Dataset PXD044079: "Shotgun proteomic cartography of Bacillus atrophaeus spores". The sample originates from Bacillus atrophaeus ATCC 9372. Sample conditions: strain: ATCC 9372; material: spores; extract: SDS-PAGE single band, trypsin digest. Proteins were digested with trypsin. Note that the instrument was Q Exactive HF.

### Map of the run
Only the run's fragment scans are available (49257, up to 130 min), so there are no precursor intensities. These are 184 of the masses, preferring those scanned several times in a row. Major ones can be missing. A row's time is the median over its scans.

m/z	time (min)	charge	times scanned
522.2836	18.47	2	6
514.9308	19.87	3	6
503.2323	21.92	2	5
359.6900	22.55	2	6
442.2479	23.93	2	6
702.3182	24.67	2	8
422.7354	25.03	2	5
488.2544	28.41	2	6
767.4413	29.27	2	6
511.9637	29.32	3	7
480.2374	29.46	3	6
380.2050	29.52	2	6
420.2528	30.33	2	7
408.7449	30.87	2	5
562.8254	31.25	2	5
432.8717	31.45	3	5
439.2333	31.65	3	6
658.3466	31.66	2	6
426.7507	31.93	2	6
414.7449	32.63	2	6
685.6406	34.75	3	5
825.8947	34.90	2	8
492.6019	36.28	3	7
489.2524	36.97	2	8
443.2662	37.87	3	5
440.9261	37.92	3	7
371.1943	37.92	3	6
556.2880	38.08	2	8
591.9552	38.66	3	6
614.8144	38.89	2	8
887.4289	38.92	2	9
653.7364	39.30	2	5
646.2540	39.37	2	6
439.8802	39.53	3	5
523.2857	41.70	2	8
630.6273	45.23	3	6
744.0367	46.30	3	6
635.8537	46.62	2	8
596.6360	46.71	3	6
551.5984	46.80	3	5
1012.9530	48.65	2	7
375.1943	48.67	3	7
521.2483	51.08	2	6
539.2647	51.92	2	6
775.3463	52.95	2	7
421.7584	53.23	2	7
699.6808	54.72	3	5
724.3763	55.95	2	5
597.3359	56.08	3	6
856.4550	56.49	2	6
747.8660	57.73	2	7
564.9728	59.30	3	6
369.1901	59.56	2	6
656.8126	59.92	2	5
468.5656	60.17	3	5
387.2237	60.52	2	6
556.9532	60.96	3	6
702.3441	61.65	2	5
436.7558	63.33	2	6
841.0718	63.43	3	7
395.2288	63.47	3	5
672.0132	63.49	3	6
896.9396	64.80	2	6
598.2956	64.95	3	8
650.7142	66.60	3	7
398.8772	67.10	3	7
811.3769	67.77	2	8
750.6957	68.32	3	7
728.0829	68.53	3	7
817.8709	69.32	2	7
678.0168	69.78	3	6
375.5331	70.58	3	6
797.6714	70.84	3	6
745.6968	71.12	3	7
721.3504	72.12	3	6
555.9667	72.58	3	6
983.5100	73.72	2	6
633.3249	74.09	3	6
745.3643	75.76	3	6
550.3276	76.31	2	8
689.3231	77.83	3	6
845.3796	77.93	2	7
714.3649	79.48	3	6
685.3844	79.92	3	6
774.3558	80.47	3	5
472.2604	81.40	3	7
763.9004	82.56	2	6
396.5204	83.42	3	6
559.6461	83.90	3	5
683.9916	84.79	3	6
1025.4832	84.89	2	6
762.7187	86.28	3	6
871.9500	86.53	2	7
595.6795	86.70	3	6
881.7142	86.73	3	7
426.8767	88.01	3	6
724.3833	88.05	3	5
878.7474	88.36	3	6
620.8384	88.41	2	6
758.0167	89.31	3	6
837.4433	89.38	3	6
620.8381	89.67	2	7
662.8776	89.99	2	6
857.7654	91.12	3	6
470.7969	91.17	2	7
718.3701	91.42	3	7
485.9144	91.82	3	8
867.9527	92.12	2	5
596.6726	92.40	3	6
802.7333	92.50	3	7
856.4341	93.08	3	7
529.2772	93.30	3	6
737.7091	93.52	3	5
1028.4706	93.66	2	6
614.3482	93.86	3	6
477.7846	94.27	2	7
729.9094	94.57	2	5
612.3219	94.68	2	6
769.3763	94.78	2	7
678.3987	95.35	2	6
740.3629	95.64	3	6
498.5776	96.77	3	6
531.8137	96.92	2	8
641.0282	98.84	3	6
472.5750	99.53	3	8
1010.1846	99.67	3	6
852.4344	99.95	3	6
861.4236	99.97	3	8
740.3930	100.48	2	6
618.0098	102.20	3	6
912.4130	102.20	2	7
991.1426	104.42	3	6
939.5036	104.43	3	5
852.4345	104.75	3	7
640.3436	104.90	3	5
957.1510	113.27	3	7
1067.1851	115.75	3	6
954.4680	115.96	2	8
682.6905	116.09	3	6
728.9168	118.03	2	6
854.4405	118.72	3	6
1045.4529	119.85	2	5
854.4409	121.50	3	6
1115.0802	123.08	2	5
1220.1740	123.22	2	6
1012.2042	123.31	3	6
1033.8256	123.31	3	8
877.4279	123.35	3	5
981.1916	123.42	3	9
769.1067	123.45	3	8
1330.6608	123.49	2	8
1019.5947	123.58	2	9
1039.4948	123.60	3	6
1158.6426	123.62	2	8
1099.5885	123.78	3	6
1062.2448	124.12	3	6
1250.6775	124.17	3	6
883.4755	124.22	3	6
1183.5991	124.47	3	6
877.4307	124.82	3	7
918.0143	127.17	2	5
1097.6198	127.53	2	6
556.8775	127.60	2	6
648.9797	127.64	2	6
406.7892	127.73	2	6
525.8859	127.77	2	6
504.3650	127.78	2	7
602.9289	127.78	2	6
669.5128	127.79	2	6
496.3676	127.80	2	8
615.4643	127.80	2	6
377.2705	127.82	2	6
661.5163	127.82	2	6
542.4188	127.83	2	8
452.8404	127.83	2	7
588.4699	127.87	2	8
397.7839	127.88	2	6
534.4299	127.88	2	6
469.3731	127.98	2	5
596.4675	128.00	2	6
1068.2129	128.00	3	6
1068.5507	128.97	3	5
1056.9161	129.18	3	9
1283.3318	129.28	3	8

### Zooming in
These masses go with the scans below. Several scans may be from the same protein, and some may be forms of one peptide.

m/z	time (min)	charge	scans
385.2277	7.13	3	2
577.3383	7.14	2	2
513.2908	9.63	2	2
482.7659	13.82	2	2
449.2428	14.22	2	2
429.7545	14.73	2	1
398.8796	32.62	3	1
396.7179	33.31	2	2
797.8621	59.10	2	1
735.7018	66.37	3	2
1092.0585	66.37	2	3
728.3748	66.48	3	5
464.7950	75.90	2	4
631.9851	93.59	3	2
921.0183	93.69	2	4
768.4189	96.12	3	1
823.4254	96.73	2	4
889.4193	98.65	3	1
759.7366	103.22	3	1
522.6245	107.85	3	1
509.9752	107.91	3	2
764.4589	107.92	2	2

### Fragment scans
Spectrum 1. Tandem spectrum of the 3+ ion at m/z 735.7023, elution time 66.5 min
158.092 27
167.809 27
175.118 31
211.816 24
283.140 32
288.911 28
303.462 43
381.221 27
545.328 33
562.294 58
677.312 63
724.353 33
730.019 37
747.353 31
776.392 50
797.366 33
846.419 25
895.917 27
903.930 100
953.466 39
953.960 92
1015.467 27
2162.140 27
Best candidate: GNKVDVVKGEAYFVDSNSVR plus a sodium ion in place of a proton (+21.982 Da), site not determined
P(correct): 0.40
Not ruled out: none
Marked peaks: 175.118 [y1]; 562.294 [y5]; 677.312 [y6]; 776.392 [y7]; 747.353 [y13^2]; 846.419 [y15^2]; 903.930 [y16^2]; 953.466 [y17^2]; 158.092 [y1-NH3]; 283.140 [b3-NH3]; 381.221 [b4-H2O]; 730.019 [precursor-NH3^3]

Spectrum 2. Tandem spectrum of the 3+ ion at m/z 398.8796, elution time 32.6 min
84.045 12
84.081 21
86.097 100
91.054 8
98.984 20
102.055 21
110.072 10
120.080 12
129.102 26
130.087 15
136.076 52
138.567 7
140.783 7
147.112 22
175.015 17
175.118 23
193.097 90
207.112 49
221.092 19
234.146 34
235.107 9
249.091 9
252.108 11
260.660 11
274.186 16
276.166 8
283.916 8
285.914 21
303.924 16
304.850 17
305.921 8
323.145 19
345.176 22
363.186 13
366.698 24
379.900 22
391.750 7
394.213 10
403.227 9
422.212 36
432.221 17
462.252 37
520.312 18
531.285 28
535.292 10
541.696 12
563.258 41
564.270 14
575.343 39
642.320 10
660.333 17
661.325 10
Best candidate: HNAVIEGAEVR
P(correct): 0.99
Not ruled out: none
Marked peaks: 175.118 [y1]; 274.186 [y2]; 403.227 [y3]; 531.285 [y5]; 660.333 [y6]; 252.108 [b2]; 323.145 [b3]; 422.212 [b4]; 535.292 [b5]; 642.320 [y6-H2O]; 84.045 [imm(E-H2O)]; 86.097 [imm(L/I)]; 102.055 [imm(E)]; 110.072 [imm(H)]

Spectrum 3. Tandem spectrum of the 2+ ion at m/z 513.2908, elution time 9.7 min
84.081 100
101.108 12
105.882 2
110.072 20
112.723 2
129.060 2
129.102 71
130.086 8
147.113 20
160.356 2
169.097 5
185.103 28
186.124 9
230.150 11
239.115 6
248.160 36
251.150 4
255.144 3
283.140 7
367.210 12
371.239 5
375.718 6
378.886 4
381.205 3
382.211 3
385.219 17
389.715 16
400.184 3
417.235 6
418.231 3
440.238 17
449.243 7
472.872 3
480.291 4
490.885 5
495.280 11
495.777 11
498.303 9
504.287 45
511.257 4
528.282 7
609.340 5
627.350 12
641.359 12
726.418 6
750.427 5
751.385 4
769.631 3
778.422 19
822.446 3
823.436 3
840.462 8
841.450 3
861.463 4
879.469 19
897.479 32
Best candidate: KGNVEIHTK
P(correct): 0.99
Not ruled out: none
Marked peaks: 147.113 [y1]; 248.160 [y2]; 385.219 [y3]; 498.303 [y4]; 627.350 [y5]; 726.418 [y6]; 840.462 [y7]; 897.479 [y8]; 449.243 [y8^2]; 186.124 [b2]; 528.282 [b5]; 641.359 [b6]; 778.422 [b7]; 389.715 [b7^2]; 879.469 [b8]; 440.238 [b8^2]; 129.102 [y1-H2O]; 130.086 [y1-NH3]; 230.150 [y2-H2O]; 367.210 [y3-H2O]; 480.291 [y4-H2O]; 609.340 [y5-H2O]; 822.446 [y7-H2O]; 823.436 [y7-NH3]; 169.097 [b2-NH3]; 283.140 [b3-NH3]; 382.211 [b4-NH3]; 511.257 [b5-NH3]; 381.205 [b7-NH3^2]; 861.463 [b8-H2O]; 101.108 [a1]; 750.427 [a7]; 504.287 [precursor-H2O^2]; 239.115 [int(HT)]; 251.150 [int(IH)]; 400.184 [int(GNVE)]; 84.081 [imm(K-NH3)]; 110.072 [imm(H)]

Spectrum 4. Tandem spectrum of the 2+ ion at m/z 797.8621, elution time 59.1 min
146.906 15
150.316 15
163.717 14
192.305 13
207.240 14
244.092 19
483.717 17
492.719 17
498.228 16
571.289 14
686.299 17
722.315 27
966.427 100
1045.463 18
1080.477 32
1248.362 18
Best candidate: LASNENPFGC[Carbamidomethyl]SEAAK
P(correct): 0.60
Not ruled out: none
Marked peaks: 722.315 [y7]; 966.427 [y9]; 483.717 [y9^2]; 1080.477 [y10]; 498.228 [b5-NH3]; 244.092 [int(NE)]

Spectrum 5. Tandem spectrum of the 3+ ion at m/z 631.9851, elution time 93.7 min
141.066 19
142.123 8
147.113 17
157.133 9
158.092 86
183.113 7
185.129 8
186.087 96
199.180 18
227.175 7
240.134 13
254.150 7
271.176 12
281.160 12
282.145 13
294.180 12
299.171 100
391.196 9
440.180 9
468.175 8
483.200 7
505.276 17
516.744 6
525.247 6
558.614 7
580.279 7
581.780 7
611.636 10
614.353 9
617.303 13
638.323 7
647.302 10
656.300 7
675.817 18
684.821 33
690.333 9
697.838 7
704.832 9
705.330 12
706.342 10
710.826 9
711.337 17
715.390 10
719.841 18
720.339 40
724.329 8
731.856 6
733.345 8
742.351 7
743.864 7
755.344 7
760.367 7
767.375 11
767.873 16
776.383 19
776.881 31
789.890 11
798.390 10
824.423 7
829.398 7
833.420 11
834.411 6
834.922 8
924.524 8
Best candidate: NAILATGSRPIELPNFK + an iron(III) ion in place of three protons (+52.911 Da) (site open)
P(correct): 0.40
Not ruled out: none
Marked peaks: 147.113 [y1]; 294.180 [y2]; 505.276 [y4]; 798.390 [y14^2]; 186.087 [b2]; 299.171 [b3]; 743.864 [b14^2]; 391.196 [y3-NH3]; 281.160 [b3-H2O]; 282.145 [b3-NH3]; 158.092 [a2]; 271.176 [a3]; 157.133 [int(AI-CO)]; 185.129 [int(AI)]; 199.180 [int(IL-CO)]; 227.175 [int(IL)]

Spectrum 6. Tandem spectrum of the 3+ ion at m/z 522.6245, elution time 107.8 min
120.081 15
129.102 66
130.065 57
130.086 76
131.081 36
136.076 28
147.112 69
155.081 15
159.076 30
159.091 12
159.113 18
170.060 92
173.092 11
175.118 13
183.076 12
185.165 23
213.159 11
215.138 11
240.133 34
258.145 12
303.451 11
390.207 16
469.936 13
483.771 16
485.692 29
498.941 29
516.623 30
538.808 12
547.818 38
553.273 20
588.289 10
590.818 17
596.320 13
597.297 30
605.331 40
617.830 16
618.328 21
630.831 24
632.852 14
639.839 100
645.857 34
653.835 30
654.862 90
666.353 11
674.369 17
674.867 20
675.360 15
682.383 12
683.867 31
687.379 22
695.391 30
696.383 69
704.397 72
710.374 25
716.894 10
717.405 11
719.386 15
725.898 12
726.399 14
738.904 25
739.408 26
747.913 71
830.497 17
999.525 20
Best candidate: unknown

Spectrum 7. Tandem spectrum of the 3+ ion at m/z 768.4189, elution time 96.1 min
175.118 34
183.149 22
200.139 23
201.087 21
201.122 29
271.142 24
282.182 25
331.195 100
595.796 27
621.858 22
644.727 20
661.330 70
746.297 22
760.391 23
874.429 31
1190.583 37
Best candidate: VTVVEKATLGGVC[Carbamidomethyl]LNVGC[Carbamidomethyl]IPSK at M+2
P(correct): 0.60
Not ruled out: none
Marked peaks: 331.195 [y3]; 661.330 [y6]; 760.391 [y7]; 201.122 [b2]; 282.182 [b3-H2O]; 200.139 [int(KA)]

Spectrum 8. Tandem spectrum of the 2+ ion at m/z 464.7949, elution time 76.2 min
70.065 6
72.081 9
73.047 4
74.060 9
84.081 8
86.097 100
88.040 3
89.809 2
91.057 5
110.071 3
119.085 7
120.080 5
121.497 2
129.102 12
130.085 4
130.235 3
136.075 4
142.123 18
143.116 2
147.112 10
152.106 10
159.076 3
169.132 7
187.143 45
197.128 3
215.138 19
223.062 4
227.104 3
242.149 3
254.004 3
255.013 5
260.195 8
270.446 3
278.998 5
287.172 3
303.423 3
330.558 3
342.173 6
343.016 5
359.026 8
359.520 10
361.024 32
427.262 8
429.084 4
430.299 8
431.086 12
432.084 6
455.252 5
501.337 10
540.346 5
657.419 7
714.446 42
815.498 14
Best candidate: LTGGVAGLLK
P(correct): 0.99
Not ruled out: none
Marked peaks: 147.112 [y1]; 260.195 [y2]; 430.299 [y4]; 501.337 [y5]; 657.419 [y7]; 714.446 [y8]; 815.498 [y9]; 215.138 [b2]; 129.102 [y1-H2O]; 130.085 [y1-NH3]; 197.128 [b2-H2O]; 187.143 [a2]; 159.076 [int(TG)]; 242.149 [int(AGL)]; 72.081 [imm(V)]; 74.060 [imm(T)]; 84.081 [imm(K-NH3)]; 86.097 [imm(L/I)]

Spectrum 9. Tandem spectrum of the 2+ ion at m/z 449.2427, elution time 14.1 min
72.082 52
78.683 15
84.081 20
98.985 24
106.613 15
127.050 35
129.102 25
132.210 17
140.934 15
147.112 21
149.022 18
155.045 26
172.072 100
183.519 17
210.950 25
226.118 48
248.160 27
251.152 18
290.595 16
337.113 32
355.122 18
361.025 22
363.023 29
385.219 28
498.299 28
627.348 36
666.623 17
Against scan 3, the neutral mass is about 128.10 Da lighter. Recurring here: scan 3's y1, y2, y3, y4 and y5.
Best candidate: GNVEIHTK
P(correct): 0.99
Not ruled out: none
Marked peaks: 147.112 [y1]; 248.160 [y2]; 385.219 [y3]; 498.299 [y4]; 627.348 [y5]; 172.072 [b2]; 129.102 [y1-H2O]; 155.045 [b2-NH3]; 251.152 [int(IH)]; 72.082 [imm(V)]; 84.081 [imm(K-NH3)]

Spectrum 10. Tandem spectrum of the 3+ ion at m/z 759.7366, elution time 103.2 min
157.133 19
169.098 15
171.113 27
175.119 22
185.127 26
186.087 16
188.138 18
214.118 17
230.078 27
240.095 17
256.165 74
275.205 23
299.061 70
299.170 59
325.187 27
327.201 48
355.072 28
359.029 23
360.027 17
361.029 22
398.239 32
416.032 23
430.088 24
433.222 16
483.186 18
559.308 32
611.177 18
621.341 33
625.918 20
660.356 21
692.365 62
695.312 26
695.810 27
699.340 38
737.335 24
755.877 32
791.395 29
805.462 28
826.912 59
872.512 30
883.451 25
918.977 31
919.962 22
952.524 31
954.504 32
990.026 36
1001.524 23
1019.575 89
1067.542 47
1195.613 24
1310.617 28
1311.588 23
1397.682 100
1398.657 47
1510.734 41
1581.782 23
Best candidate: LGQAAAIAALSDQDFIASC[Carbamidomethyl]VKK
P(correct): 0.99
Not ruled out: none
Marked peaks: 275.205 [y2]; 621.341 [y5]; 692.365 [y6]; 805.462 [y7]; 952.524 [y8]; 1067.542 [y9]; 1195.613 [y10]; 1310.617 [y11]; 1397.682 [y12]; 699.340 [y12^2]; 1510.734 [y13]; 755.877 [y13^2]; 1581.782 [y14]; 791.395 [y14^2]; 826.912 [y15^2]; 883.451 [y16^2]; 918.977 [y17^2]; 954.504 [y18^2]; 990.026 [y19^2]; 171.113 [b2]; 299.170 [b3]; 157.133 [int(AI-CO)]; 185.127 [int(AI)]; 186.087 [int(GQ)]; 214.118 [int(AAA)]; 256.165 [int(AAI)]; 327.201 [int(AAAI)]

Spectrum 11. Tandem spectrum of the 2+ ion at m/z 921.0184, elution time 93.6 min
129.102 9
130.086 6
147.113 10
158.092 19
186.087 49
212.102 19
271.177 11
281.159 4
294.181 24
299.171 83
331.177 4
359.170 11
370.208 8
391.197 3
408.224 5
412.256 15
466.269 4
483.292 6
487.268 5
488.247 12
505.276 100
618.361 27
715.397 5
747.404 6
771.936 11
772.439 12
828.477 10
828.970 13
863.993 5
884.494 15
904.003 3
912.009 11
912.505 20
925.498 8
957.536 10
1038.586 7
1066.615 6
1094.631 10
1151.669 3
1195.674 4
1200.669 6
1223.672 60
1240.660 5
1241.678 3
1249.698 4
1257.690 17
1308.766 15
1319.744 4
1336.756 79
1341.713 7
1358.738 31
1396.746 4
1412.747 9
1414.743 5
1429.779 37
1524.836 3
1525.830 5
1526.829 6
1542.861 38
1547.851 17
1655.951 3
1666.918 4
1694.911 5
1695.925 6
Best candidate: NAILATGSRPIELPNFK
P(correct): 0.99
Not ruled out: none
Marked peaks: 147.113 [y1]; 294.181 [y2]; 408.224 [y3]; 505.276 [y4]; 618.361 [y5]; 747.404 [y6]; 957.536 [y8]; 1200.669 [y10]; 1257.690 [y11]; 1358.738 [y12]; 1429.779 [y13]; 715.397 [y13^2]; 1542.861 [y14]; 771.936 [y14^2]; 1655.951 [y15]; 828.477 [y15^2]; 863.993 [y16^2]; 186.087 [b2]; 299.171 [b3]; 412.256 [b4]; 483.292 [b5]; 884.494 [b9]; 1094.631 [b11]; 1223.672 [b12]; 1336.756 [b13]; 1547.851 [b15]; 1694.911 [b16]; 129.102 [y1-H2O]; 130.086 [y1-NH3]; 391.197 [y3-NH3]; 487.268 [y4-H2O]; 488.247 [y4-NH3]; 1240.660 [y11-NH3]; 1341.713 [y12-NH3]; 1412.747 [y13-NH3]; 1525.830 [y14-NH3]; 281.159 [b3-H2O]; 466.269 [b5-NH3]; 158.092 [a2]; 271.177 [a3]; 1195.674 [a12]; 1308.766 [a13]; 1666.918 [a16]; 912.009 [precursor-H2O^2]; 912.505 [precursor-NH3^2]; 212.102 [int(PN)]; 359.170 [int(PNF)]; 772.439 [y14^2 iso1]; 1526.829 [y14-NH3 iso1]; 1695.925 [b16 iso1]

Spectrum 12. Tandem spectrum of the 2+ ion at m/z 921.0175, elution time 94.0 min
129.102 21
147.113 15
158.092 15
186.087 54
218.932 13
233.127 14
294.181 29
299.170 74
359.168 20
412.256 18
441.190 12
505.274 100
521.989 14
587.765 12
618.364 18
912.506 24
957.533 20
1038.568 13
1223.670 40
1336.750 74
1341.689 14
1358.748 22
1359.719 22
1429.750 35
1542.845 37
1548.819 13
Same precursor as scan 11 and at about the same time. Shared peaks include scan 11's b13, y1, y2, y4, y5, y8, y12 and y14.
Best candidate: NAILATGSRPIELPNFK
P(correct): 0.99
Not ruled out: none
Marked peaks: 147.113 [y1]; 294.181 [y2]; 505.274 [y4]; 618.364 [y5]; 957.533 [y8]; 1358.748 [y12]; 1542.845 [y14]; 186.087 [b2]; 299.170 [b3]; 412.256 [b4]; 1223.670 [b12]; 1336.750 [b13]; 129.102 [y1-H2O]; 158.092 [a2]; 912.506 [precursor-NH3^2]; 359.168 [int(PNF)]

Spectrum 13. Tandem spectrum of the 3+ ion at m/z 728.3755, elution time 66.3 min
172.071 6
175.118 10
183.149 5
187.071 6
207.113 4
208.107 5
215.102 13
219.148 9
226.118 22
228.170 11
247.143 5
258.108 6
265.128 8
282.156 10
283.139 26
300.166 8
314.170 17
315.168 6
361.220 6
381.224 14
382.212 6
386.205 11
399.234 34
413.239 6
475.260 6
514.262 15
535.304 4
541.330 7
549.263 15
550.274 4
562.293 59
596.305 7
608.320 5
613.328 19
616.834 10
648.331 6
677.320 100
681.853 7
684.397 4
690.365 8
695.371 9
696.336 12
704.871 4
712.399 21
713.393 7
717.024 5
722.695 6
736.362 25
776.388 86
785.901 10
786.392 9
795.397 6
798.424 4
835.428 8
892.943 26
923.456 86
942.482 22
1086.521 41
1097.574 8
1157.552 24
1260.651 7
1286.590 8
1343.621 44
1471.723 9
Best candidate: GNKVDVVKGEAYFVDSNSVR
P(correct): 0.99
Not ruled out: none
Marked peaks: 175.118 [y1]; 361.220 [y3]; 475.260 [y4]; 562.293 [y5]; 677.320 [y6]; 776.388 [y7]; 923.456 [y8]; 1086.521 [y9]; 1157.552 [y10]; 1286.590 [y11]; 1343.621 [y12]; 1471.723 [y13]; 736.362 [y13^2]; 785.901 [y14^2]; 835.428 [y15^2]; 892.943 [y16^2]; 942.482 [y17^2]; 172.071 [b2]; 300.166 [b3]; 399.234 [b4]; 514.262 [b5]; 613.328 [b6]; 712.399 [b7]; 1260.651 [b12]; 282.156 [b3-H2O]; 283.139 [b3-NH3]; 381.224 [b4-H2O]; 382.212 [b4-NH3]; 596.305 [b6-NH3]; 695.371 [b7-NH3]; 722.695 [precursor-NH3^3]; 187.071 [int(GE)]; 215.102 [int(VD)]; 219.148 [int(FV-CO)]; 228.170 [int(KV)]; 247.143 [int(FV)]; 258.108 [int(GEA)]; 314.170 [int(VDV)]; 315.168 [int(KGE)]; 386.205 [int(KGEA)]; 413.239 [int(VDVV)]

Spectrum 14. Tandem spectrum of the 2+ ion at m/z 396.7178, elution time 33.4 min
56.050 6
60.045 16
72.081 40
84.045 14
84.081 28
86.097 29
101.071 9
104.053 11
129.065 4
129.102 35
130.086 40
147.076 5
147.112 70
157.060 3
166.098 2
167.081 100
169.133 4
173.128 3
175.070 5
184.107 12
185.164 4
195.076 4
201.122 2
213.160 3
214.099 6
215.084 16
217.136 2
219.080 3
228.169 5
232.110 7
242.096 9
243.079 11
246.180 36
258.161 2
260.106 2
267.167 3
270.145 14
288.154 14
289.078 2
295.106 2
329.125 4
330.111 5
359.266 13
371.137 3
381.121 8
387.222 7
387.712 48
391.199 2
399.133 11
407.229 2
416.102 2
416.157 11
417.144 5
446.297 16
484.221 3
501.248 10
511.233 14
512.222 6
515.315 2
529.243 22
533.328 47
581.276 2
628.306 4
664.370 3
Best candidate: QMSSLVK
P(correct): 0.99
Not ruled out: none
Marked peaks: 147.112 [y1]; 246.180 [y2]; 359.266 [y3]; 446.297 [y4]; 533.328 [y5]; 267.167 [y5^2]; 664.370 [y6]; 260.106 [b2]; 129.102 [y1-H2O]; 130.086 [y1-NH3]; 228.169 [y2-H2O]; 515.315 [y5-H2O]; 258.161 [y5-H2O^2]; 242.096 [b2-H2O]; 243.079 [b2-NH3]; 329.125 [b3-H2O]; 330.111 [b3-NH3]; 416.157 [b4-H2O]; 417.144 [b4-NH3]; 529.243 [b5-H2O]; 628.306 [b6-H2O]; 101.071 [a1]; 232.110 [a2]; 387.712 [precursor-H2O^2]; 147.076 [int(SS-CO)]; 157.060 [int(SS-H2O)]; 173.128 [int(SL-CO)]; 175.070 [int(SS)]; 185.164 [int(LV-CO)]; 201.122 [int(SL)]; 213.160 [int(LV)]; 219.080 [int(MS)]; 270.145 [int(SSL-H2O)]; 288.154 [int(SSL)]; 387.222 [int(SSLV)]; 60.045 [imm(S)]; 72.081 [imm(V)]; 84.045 [imm(Q-NH3)]; 84.081 [imm(K-NH3)]; 86.097 [imm(L/I)]; 104.053 [imm(M)]

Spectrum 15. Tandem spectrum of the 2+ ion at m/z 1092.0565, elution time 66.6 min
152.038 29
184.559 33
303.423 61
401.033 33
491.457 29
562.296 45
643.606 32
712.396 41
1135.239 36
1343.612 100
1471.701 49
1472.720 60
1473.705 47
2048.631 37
The same neutral mass as scan 13, at another charge and at about the same time. Shared peaks include scan 13's b7, y5, y12 and y13.
Best candidate: GNKVDVVKGEAYFVDSNSVR
P(correct): 0.60
Not ruled out: none
Marked peaks: 562.296 [y5]; 1343.612 [y12]; 1471.701 [y13]; 712.396 [b7]

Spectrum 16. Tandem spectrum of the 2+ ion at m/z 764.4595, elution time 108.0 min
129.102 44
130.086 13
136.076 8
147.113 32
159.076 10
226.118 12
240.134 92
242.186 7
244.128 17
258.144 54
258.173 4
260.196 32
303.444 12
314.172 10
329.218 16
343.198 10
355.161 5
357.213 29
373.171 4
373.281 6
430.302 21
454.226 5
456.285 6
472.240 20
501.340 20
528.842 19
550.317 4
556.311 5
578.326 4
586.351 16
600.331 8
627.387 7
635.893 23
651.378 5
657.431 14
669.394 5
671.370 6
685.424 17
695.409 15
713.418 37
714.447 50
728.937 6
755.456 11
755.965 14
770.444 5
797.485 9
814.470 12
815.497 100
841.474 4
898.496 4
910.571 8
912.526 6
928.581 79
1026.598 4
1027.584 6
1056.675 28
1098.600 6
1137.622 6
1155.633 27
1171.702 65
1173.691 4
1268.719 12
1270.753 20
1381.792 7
Against scan 8, the neutral mass is about 599.33 Da heavier. Recurring here: that scan's y1, y2, y4, y5, y7, y8 and y9. Shifted by that mass: that scan's b2 to 814.470 (b8 here).
Best candidate: ASVVDKLTGGVAGLLK
P(correct): 0.99
Not ruled out: none
Marked peaks: 147.113 [y1]; 260.196 [y2]; 373.281 [y3]; 430.302 [y4]; 501.340 [y5]; 657.431 [y7]; 714.447 [y8]; 815.497 [y9]; 928.581 [y10]; 1056.675 [y11]; 528.842 [y11^2]; 1171.702 [y12]; 586.351 [y12^2]; 635.893 [y13^2]; 685.424 [y14^2]; 728.937 [y15^2]; 159.076 [b2]; 258.144 [b3]; 357.213 [b4]; 472.240 [b5]; 600.331 [b6]; 713.418 [b7]; 814.470 [b8]; 1027.584 [b11]; 1155.633 [b13]; 578.326 [b13^2]; 1268.719 [b14]; 1381.792 [b15]; 129.102 [y1-H2O]; 130.086 [y1-NH3]; 242.186 [y2-H2O]; 797.485 [y9-H2O]; 910.571 [y10-H2O]; 456.285 [y10-NH3^2]; 240.134 [b3-H2O]; 454.226 [b5-H2O]; 695.409 [b7-H2O]; 1137.622 [b13-H2O]; 329.218 [a4]; 755.456 [precursor-H2O^2]; 244.128 [int(DK)]; 314.172 [int(VVD)]; 343.198 [int(VDK)]

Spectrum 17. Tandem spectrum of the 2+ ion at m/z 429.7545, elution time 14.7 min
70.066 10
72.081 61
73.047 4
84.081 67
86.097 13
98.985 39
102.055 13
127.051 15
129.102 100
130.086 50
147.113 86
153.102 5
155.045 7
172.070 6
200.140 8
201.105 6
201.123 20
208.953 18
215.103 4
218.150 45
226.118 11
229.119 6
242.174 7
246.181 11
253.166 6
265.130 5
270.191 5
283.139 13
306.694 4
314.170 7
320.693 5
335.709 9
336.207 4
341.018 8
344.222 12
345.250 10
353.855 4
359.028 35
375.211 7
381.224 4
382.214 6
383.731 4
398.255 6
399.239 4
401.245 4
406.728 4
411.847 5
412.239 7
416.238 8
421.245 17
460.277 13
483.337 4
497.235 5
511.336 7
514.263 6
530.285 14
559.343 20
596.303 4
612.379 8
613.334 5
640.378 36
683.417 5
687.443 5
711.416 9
Compared with scan 13, this peptide measures about 1324.61 Da lighter. Recurring here: scan 13's b2, b4, b5 and b6. Moved by the same mass: that scan's y13 to 147.113 (y1 here).
Best candidate: GNKVDVVK
P(correct): 0.99
Not ruled out: none
Marked peaks: 147.113 [y1]; 246.181 [y2]; 345.250 [y3]; 460.277 [y4]; 559.343 [y5]; 687.443 [y6]; 344.222 [y6^2]; 401.245 [y7^2]; 172.070 [b2]; 399.239 [b4]; 514.263 [b5]; 613.334 [b6]; 129.102 [y1-H2O]; 130.086 [y1-NH3]; 335.709 [y6-NH3^2]; 155.045 [b2-NH3]; 283.139 [b3-NH3]; 381.224 [b4-H2O]; 382.214 [b4-NH3]; 497.235 [b5-NH3]; 596.303 [b6-NH3]; 421.245 [precursor-NH3^2]; 314.170 [int(VDV)]; 72.081 [imm(V)]; 84.081 [imm(K-NH3)]

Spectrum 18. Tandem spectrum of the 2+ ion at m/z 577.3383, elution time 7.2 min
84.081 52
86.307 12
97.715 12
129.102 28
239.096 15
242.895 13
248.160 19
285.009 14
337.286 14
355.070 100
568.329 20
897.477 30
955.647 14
Best candidate: KKGNVEIHTK
P(correct): 0.60
Not ruled out: none
Marked peaks: 248.160 [y2]; 897.477 [y8]; 129.102 [y1-H2O]; 568.329 [precursor-H2O^2]; 84.081 [imm(K-NH3)]

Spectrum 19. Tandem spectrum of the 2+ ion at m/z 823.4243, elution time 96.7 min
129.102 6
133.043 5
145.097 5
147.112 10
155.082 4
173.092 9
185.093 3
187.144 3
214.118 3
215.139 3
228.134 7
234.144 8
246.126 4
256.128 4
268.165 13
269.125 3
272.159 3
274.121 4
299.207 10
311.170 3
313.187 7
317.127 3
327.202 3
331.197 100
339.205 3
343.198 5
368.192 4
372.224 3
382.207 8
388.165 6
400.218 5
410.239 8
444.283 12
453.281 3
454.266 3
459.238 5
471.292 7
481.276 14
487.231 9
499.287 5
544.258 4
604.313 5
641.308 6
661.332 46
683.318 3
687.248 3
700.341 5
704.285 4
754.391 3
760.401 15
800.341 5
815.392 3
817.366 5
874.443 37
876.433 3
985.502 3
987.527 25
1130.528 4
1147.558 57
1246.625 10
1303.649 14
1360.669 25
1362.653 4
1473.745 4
Best candidate: ATLGGVC[Carbamidomethyl]LNVGC[Carbamidomethyl]IPSK
P(correct): 0.99
Not ruled out: none
Marked peaks: 147.112 [y1]; 234.144 [y2]; 331.197 [y3]; 444.283 [y4]; 604.313 [y5]; 661.332 [y6]; 760.401 [y7]; 874.443 [y8]; 987.527 [y9]; 1147.558 [y10]; 1246.625 [y11]; 1303.649 [y12]; 1360.669 [y13]; 1473.745 [y14]; 173.092 [b2]; 343.198 [b4]; 400.218 [b5]; 499.287 [b6]; 129.102 [y1-H2O]; 313.187 [y3-H2O]; 1130.528 [y10-NH3]; 155.082 [b2-H2O]; 268.165 [b3-H2O]; 382.207 [b5-H2O]; 481.276 [b6-H2O]; 641.308 [b7-H2O]; 754.391 [b8-H2O]; 145.097 [a2]; 372.224 [a5]; 471.292 [a6]; 185.093 [int(PS)]; 187.144 [int(TL-CO)]; 214.118 [int(NV)]; 215.139 [int(TL)]; 228.134 [int(LN)]; 246.126 [int(C[Carbamidomethyl]L-CO)]; 272.159 [int(TLG)]; 274.121 [int(C[Carbamidomethyl]L)]; 317.127 [int(GVC[Carbamidomethyl])]; 327.202 [int(LNV)]; 388.165 [int(C[Carbamidomethyl]LN)]; 487.231 [int(VC[Carbamidomethyl]LN)]; 133.043 [imm(C(cam))]

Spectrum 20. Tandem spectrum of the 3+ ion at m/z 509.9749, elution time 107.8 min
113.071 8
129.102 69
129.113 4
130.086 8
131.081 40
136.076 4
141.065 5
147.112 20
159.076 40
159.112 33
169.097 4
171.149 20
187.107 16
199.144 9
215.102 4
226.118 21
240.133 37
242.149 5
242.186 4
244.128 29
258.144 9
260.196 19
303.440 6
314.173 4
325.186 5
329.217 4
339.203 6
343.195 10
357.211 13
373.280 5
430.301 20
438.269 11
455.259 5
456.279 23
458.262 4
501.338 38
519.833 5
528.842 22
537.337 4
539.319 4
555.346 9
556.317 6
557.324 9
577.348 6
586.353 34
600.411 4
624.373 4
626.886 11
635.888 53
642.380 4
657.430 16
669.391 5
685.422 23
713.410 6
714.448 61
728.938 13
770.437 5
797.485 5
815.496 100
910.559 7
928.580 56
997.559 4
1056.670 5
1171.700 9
The same neutral mass as scan 16, in a different charge state and at about the same time. Recurring here: scan 16's y10, y11, y11^2, y12, y12^2, y13^2, y14^2 and y15^2.
Best candidate: ASVVDKLTGGVAGLLK
P(correct): 0.99
Not ruled out: none
Marked peaks: 147.112 [y1]; 260.196 [y2]; 373.280 [y3]; 430.301 [y4]; 501.338 [y5]; 600.411 [y6]; 657.430 [y7]; 329.217 [y7^2]; 714.448 [y8]; 815.496 [y9]; 928.580 [y10]; 1056.670 [y11]; 528.842 [y11^2]; 1171.700 [y12]; 586.353 [y12^2]; 635.888 [y13^2]; 685.422 [y14^2]; 728.938 [y15^2]; 159.076 [b2]; 258.144 [b3]; 357.211 [b4]; 713.410 [b7]; 129.102 [y1-H2O]; 130.086 [y1-NH3]; 242.186 [y2-H2O]; 797.485 [y9-H2O]; 456.279 [y10-NH3^2]; 519.833 [y11-H2O^2]; 577.348 [y12-H2O^2]; 626.886 [y13-H2O^2]; 141.065 [b2-H2O]; 240.133 [b3-H2O]; 339.203 [b4-H2O]; 131.081 [a2]; 159.112 [int(SV-CO)]; 169.097 [int(SV-H2O)]; 171.149 [int(VV-CO)]; 187.107 [int(SV)]; 199.144 [int(VV)]; 215.102 [int(VD)]; 242.149 [int(AGL)]; 244.128 [int(DK)]; 343.195 [int(VDK)]; 458.262 [int(DKLT)]

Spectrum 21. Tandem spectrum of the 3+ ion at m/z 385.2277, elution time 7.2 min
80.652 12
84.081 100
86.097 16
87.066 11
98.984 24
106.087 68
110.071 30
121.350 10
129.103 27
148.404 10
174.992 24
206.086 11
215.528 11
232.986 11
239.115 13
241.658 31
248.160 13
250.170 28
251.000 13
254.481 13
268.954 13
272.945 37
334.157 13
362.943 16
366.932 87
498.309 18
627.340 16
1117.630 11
Relative to scan 3, the neutral mass is about 128.09 Da heavier. Recurring here: scan 3's y2, y4 and y5.
Best candidate: KKGNVEIHTK
P(correct): 0.90
Not ruled out: none
Marked peaks: 248.160 [y2]; 498.309 [y4]; 627.340 [y5]; 129.103 [b2^2]; 84.081 [imm(K-NH3)]; 86.097 [imm(L/I)]; 110.071 [imm(H)]

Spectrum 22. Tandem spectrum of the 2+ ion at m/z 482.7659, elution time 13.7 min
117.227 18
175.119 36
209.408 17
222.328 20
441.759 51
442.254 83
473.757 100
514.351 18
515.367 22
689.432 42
Best candidate: QM[Oxidation]SSLVKR
P(correct): 0.90
Not ruled out: none
Marked peaks: 175.119 [y1]; 515.367 [y4]; 689.432 [y6]; 473.757 [precursor-H2O^2]

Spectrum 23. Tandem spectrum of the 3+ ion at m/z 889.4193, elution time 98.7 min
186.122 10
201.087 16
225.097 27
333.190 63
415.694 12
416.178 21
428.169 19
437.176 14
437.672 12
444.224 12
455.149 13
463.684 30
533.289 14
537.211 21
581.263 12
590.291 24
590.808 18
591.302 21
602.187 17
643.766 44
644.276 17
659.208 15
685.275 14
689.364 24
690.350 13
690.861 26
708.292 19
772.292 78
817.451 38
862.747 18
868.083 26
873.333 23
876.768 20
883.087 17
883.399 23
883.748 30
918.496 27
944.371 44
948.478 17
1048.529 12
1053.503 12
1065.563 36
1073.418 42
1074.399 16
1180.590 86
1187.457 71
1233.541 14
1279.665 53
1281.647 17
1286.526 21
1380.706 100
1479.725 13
Best candidate: HSDDM[Oxidation]GITAENVTVDFTKVQEWK
P(correct): 0.99
Not ruled out: none
Marked peaks: 333.190 [y2]; 590.291 [y4]; 689.364 [y5]; 817.451 [y6]; 918.496 [y7]; 1065.563 [y8]; 533.289 [y8^2]; 1180.590 [y9]; 590.808 [y9^2]; 1279.665 [y10]; 1380.706 [y11]; 690.861 [y11^2]; 225.097 [b2]; 455.149 [b4]; 602.187 [b5]; 659.208 [b6]; 772.292 [b7]; 873.333 [b8]; 437.176 [b8^2]; 944.371 [b9]; 1073.418 [b10]; 537.211 [b10^2]; 1187.457 [b11]; 1286.526 [b12]; 643.766 [b12^2]; 444.224 [y3-H2O]; 1048.529 [y8-NH3]; 708.292 [b7-CH4SO]; 428.169 [b8-H2O^2]; 463.684 [b9-H2O^2]; 685.275 [b13-H2O^2]; 868.083 [precursor-CH4SO^3]; 883.399 [precursor-H2O^3]; 883.748 [precursor-NH3^3]; 201.087 [int(AE)]; 416.178 [int(TAEN)]

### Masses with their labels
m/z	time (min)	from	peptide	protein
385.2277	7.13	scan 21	KKGNVEIHTK	Dihydrolipoyl dehydrogenase (A0ABM5LVS4)
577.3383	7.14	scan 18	KKGNVEIHTK (uncertain)	Dihydrolipoyl dehydrogenase (A0ABM5LVS4), if the peptide is right
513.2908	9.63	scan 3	KGNVEIHTK	Dihydrolipoyl dehydrogenase (A0ABM5LVS4)
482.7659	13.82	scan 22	QM[Oxidation]SSLVKR	Dihydrolipoyl dehydrogenase (A0ABM5LVS4)
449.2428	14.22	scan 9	GNVEIHTK	Dihydrolipoyl dehydrogenase (A0ABM5LVS4)
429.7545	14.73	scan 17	GNKVDVVK	Dihydrolipoyl dehydrogenase (A0ABM5LVS4)
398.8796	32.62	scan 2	HNAVIEGAEVR	hisC
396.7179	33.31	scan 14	QMSSLVK	Dihydrolipoyl dehydrogenase (A0ABM5LVS4)
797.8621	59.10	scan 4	LASNENPFGC[Carbamidomethyl]SEAAK (uncertain)	hisC, if the peptide is right
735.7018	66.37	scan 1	GNKVDVVKGEAYFVDSNSVR and a sodium ion in place of a proton (+21.982 Da), position not fixed by the fragments (only a guess)	Dihydrolipoyl dehydrogenase (A0ABM5LVS4), if the peptide is right
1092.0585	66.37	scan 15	GNKVDVVKGEAYFVDSNSVR (uncertain)	Dihydrolipoyl dehydrogenase (A0ABM5LVS4), if the peptide is right
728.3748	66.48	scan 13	GNKVDVVKGEAYFVDSNSVR	Dihydrolipoyl dehydrogenase (A0ABM5LVS4)
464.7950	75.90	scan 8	LTGGVAGLLK	Dihydrolipoyl dehydrogenase (A0ABM5LVS4)
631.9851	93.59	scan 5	NAILATGSRPIELPNFK with an iron(III) ion in place of three protons (+52.911 Da); the site is not settled (only a guess)	Dihydrolipoyl dehydrogenase (A0ABM5LVS4), if the peptide is right
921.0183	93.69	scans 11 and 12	NAILATGSRPIELPNFK	Dihydrolipoyl dehydrogenase (A0ABM5LVS4)
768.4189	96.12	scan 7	VTVVEKATLGGVC[Carbamidomethyl]LNVGC[Carbamidomethyl]IPSK at M+2 (uncertain)	Dihydrolipoyl dehydrogenase (A0ABM5LVS4), if the peptide is right
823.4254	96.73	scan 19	ATLGGVC[Carbamidomethyl]LNVGC[Carbamidomethyl]IPSK	Dihydrolipoyl dehydrogenase (A0ABM5LVS4)
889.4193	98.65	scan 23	HSDDM[Oxidation]GITAENVTVDFTKVQEWK	Dihydrolipoyl dehydrogenase (A0ABM5LVS4)
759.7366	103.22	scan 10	LGQAAAIAALSDQDFIASC[Carbamidomethyl]VKK	hisC
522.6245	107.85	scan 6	unassigned	-
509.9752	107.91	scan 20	ASVVDKLTGGVAGLLK	Dihydrolipoyl dehydrogenase (A0ABM5LVS4)
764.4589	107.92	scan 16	ASVVDKLTGGVAGLLK	Dihydrolipoyl dehydrogenase (A0ABM5LVS4)

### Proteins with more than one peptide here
- Scans 2 and 10: 2 peptides of Histidinol-phosphate aminotransferase (hisC, A0ABM5LY17). These scans cover residues 120-130 and 257-278 of its 360 residues. Scan 4 may belong here too.
- Scans 3, 8, 9, 11, 12, 13, 14, 16, 17, 19, 20, 21, 22 and 23: 12 peptides of Dihydrolipoyl dehydrogenase (BATR1942_05075, A0ABM5LVS4). These scans cover residues 41-56, 70-128, 142-158, 218-225 and 229-238 of its 470 residues. Scans 1, 5, 7, 15 and 18 may belong here too.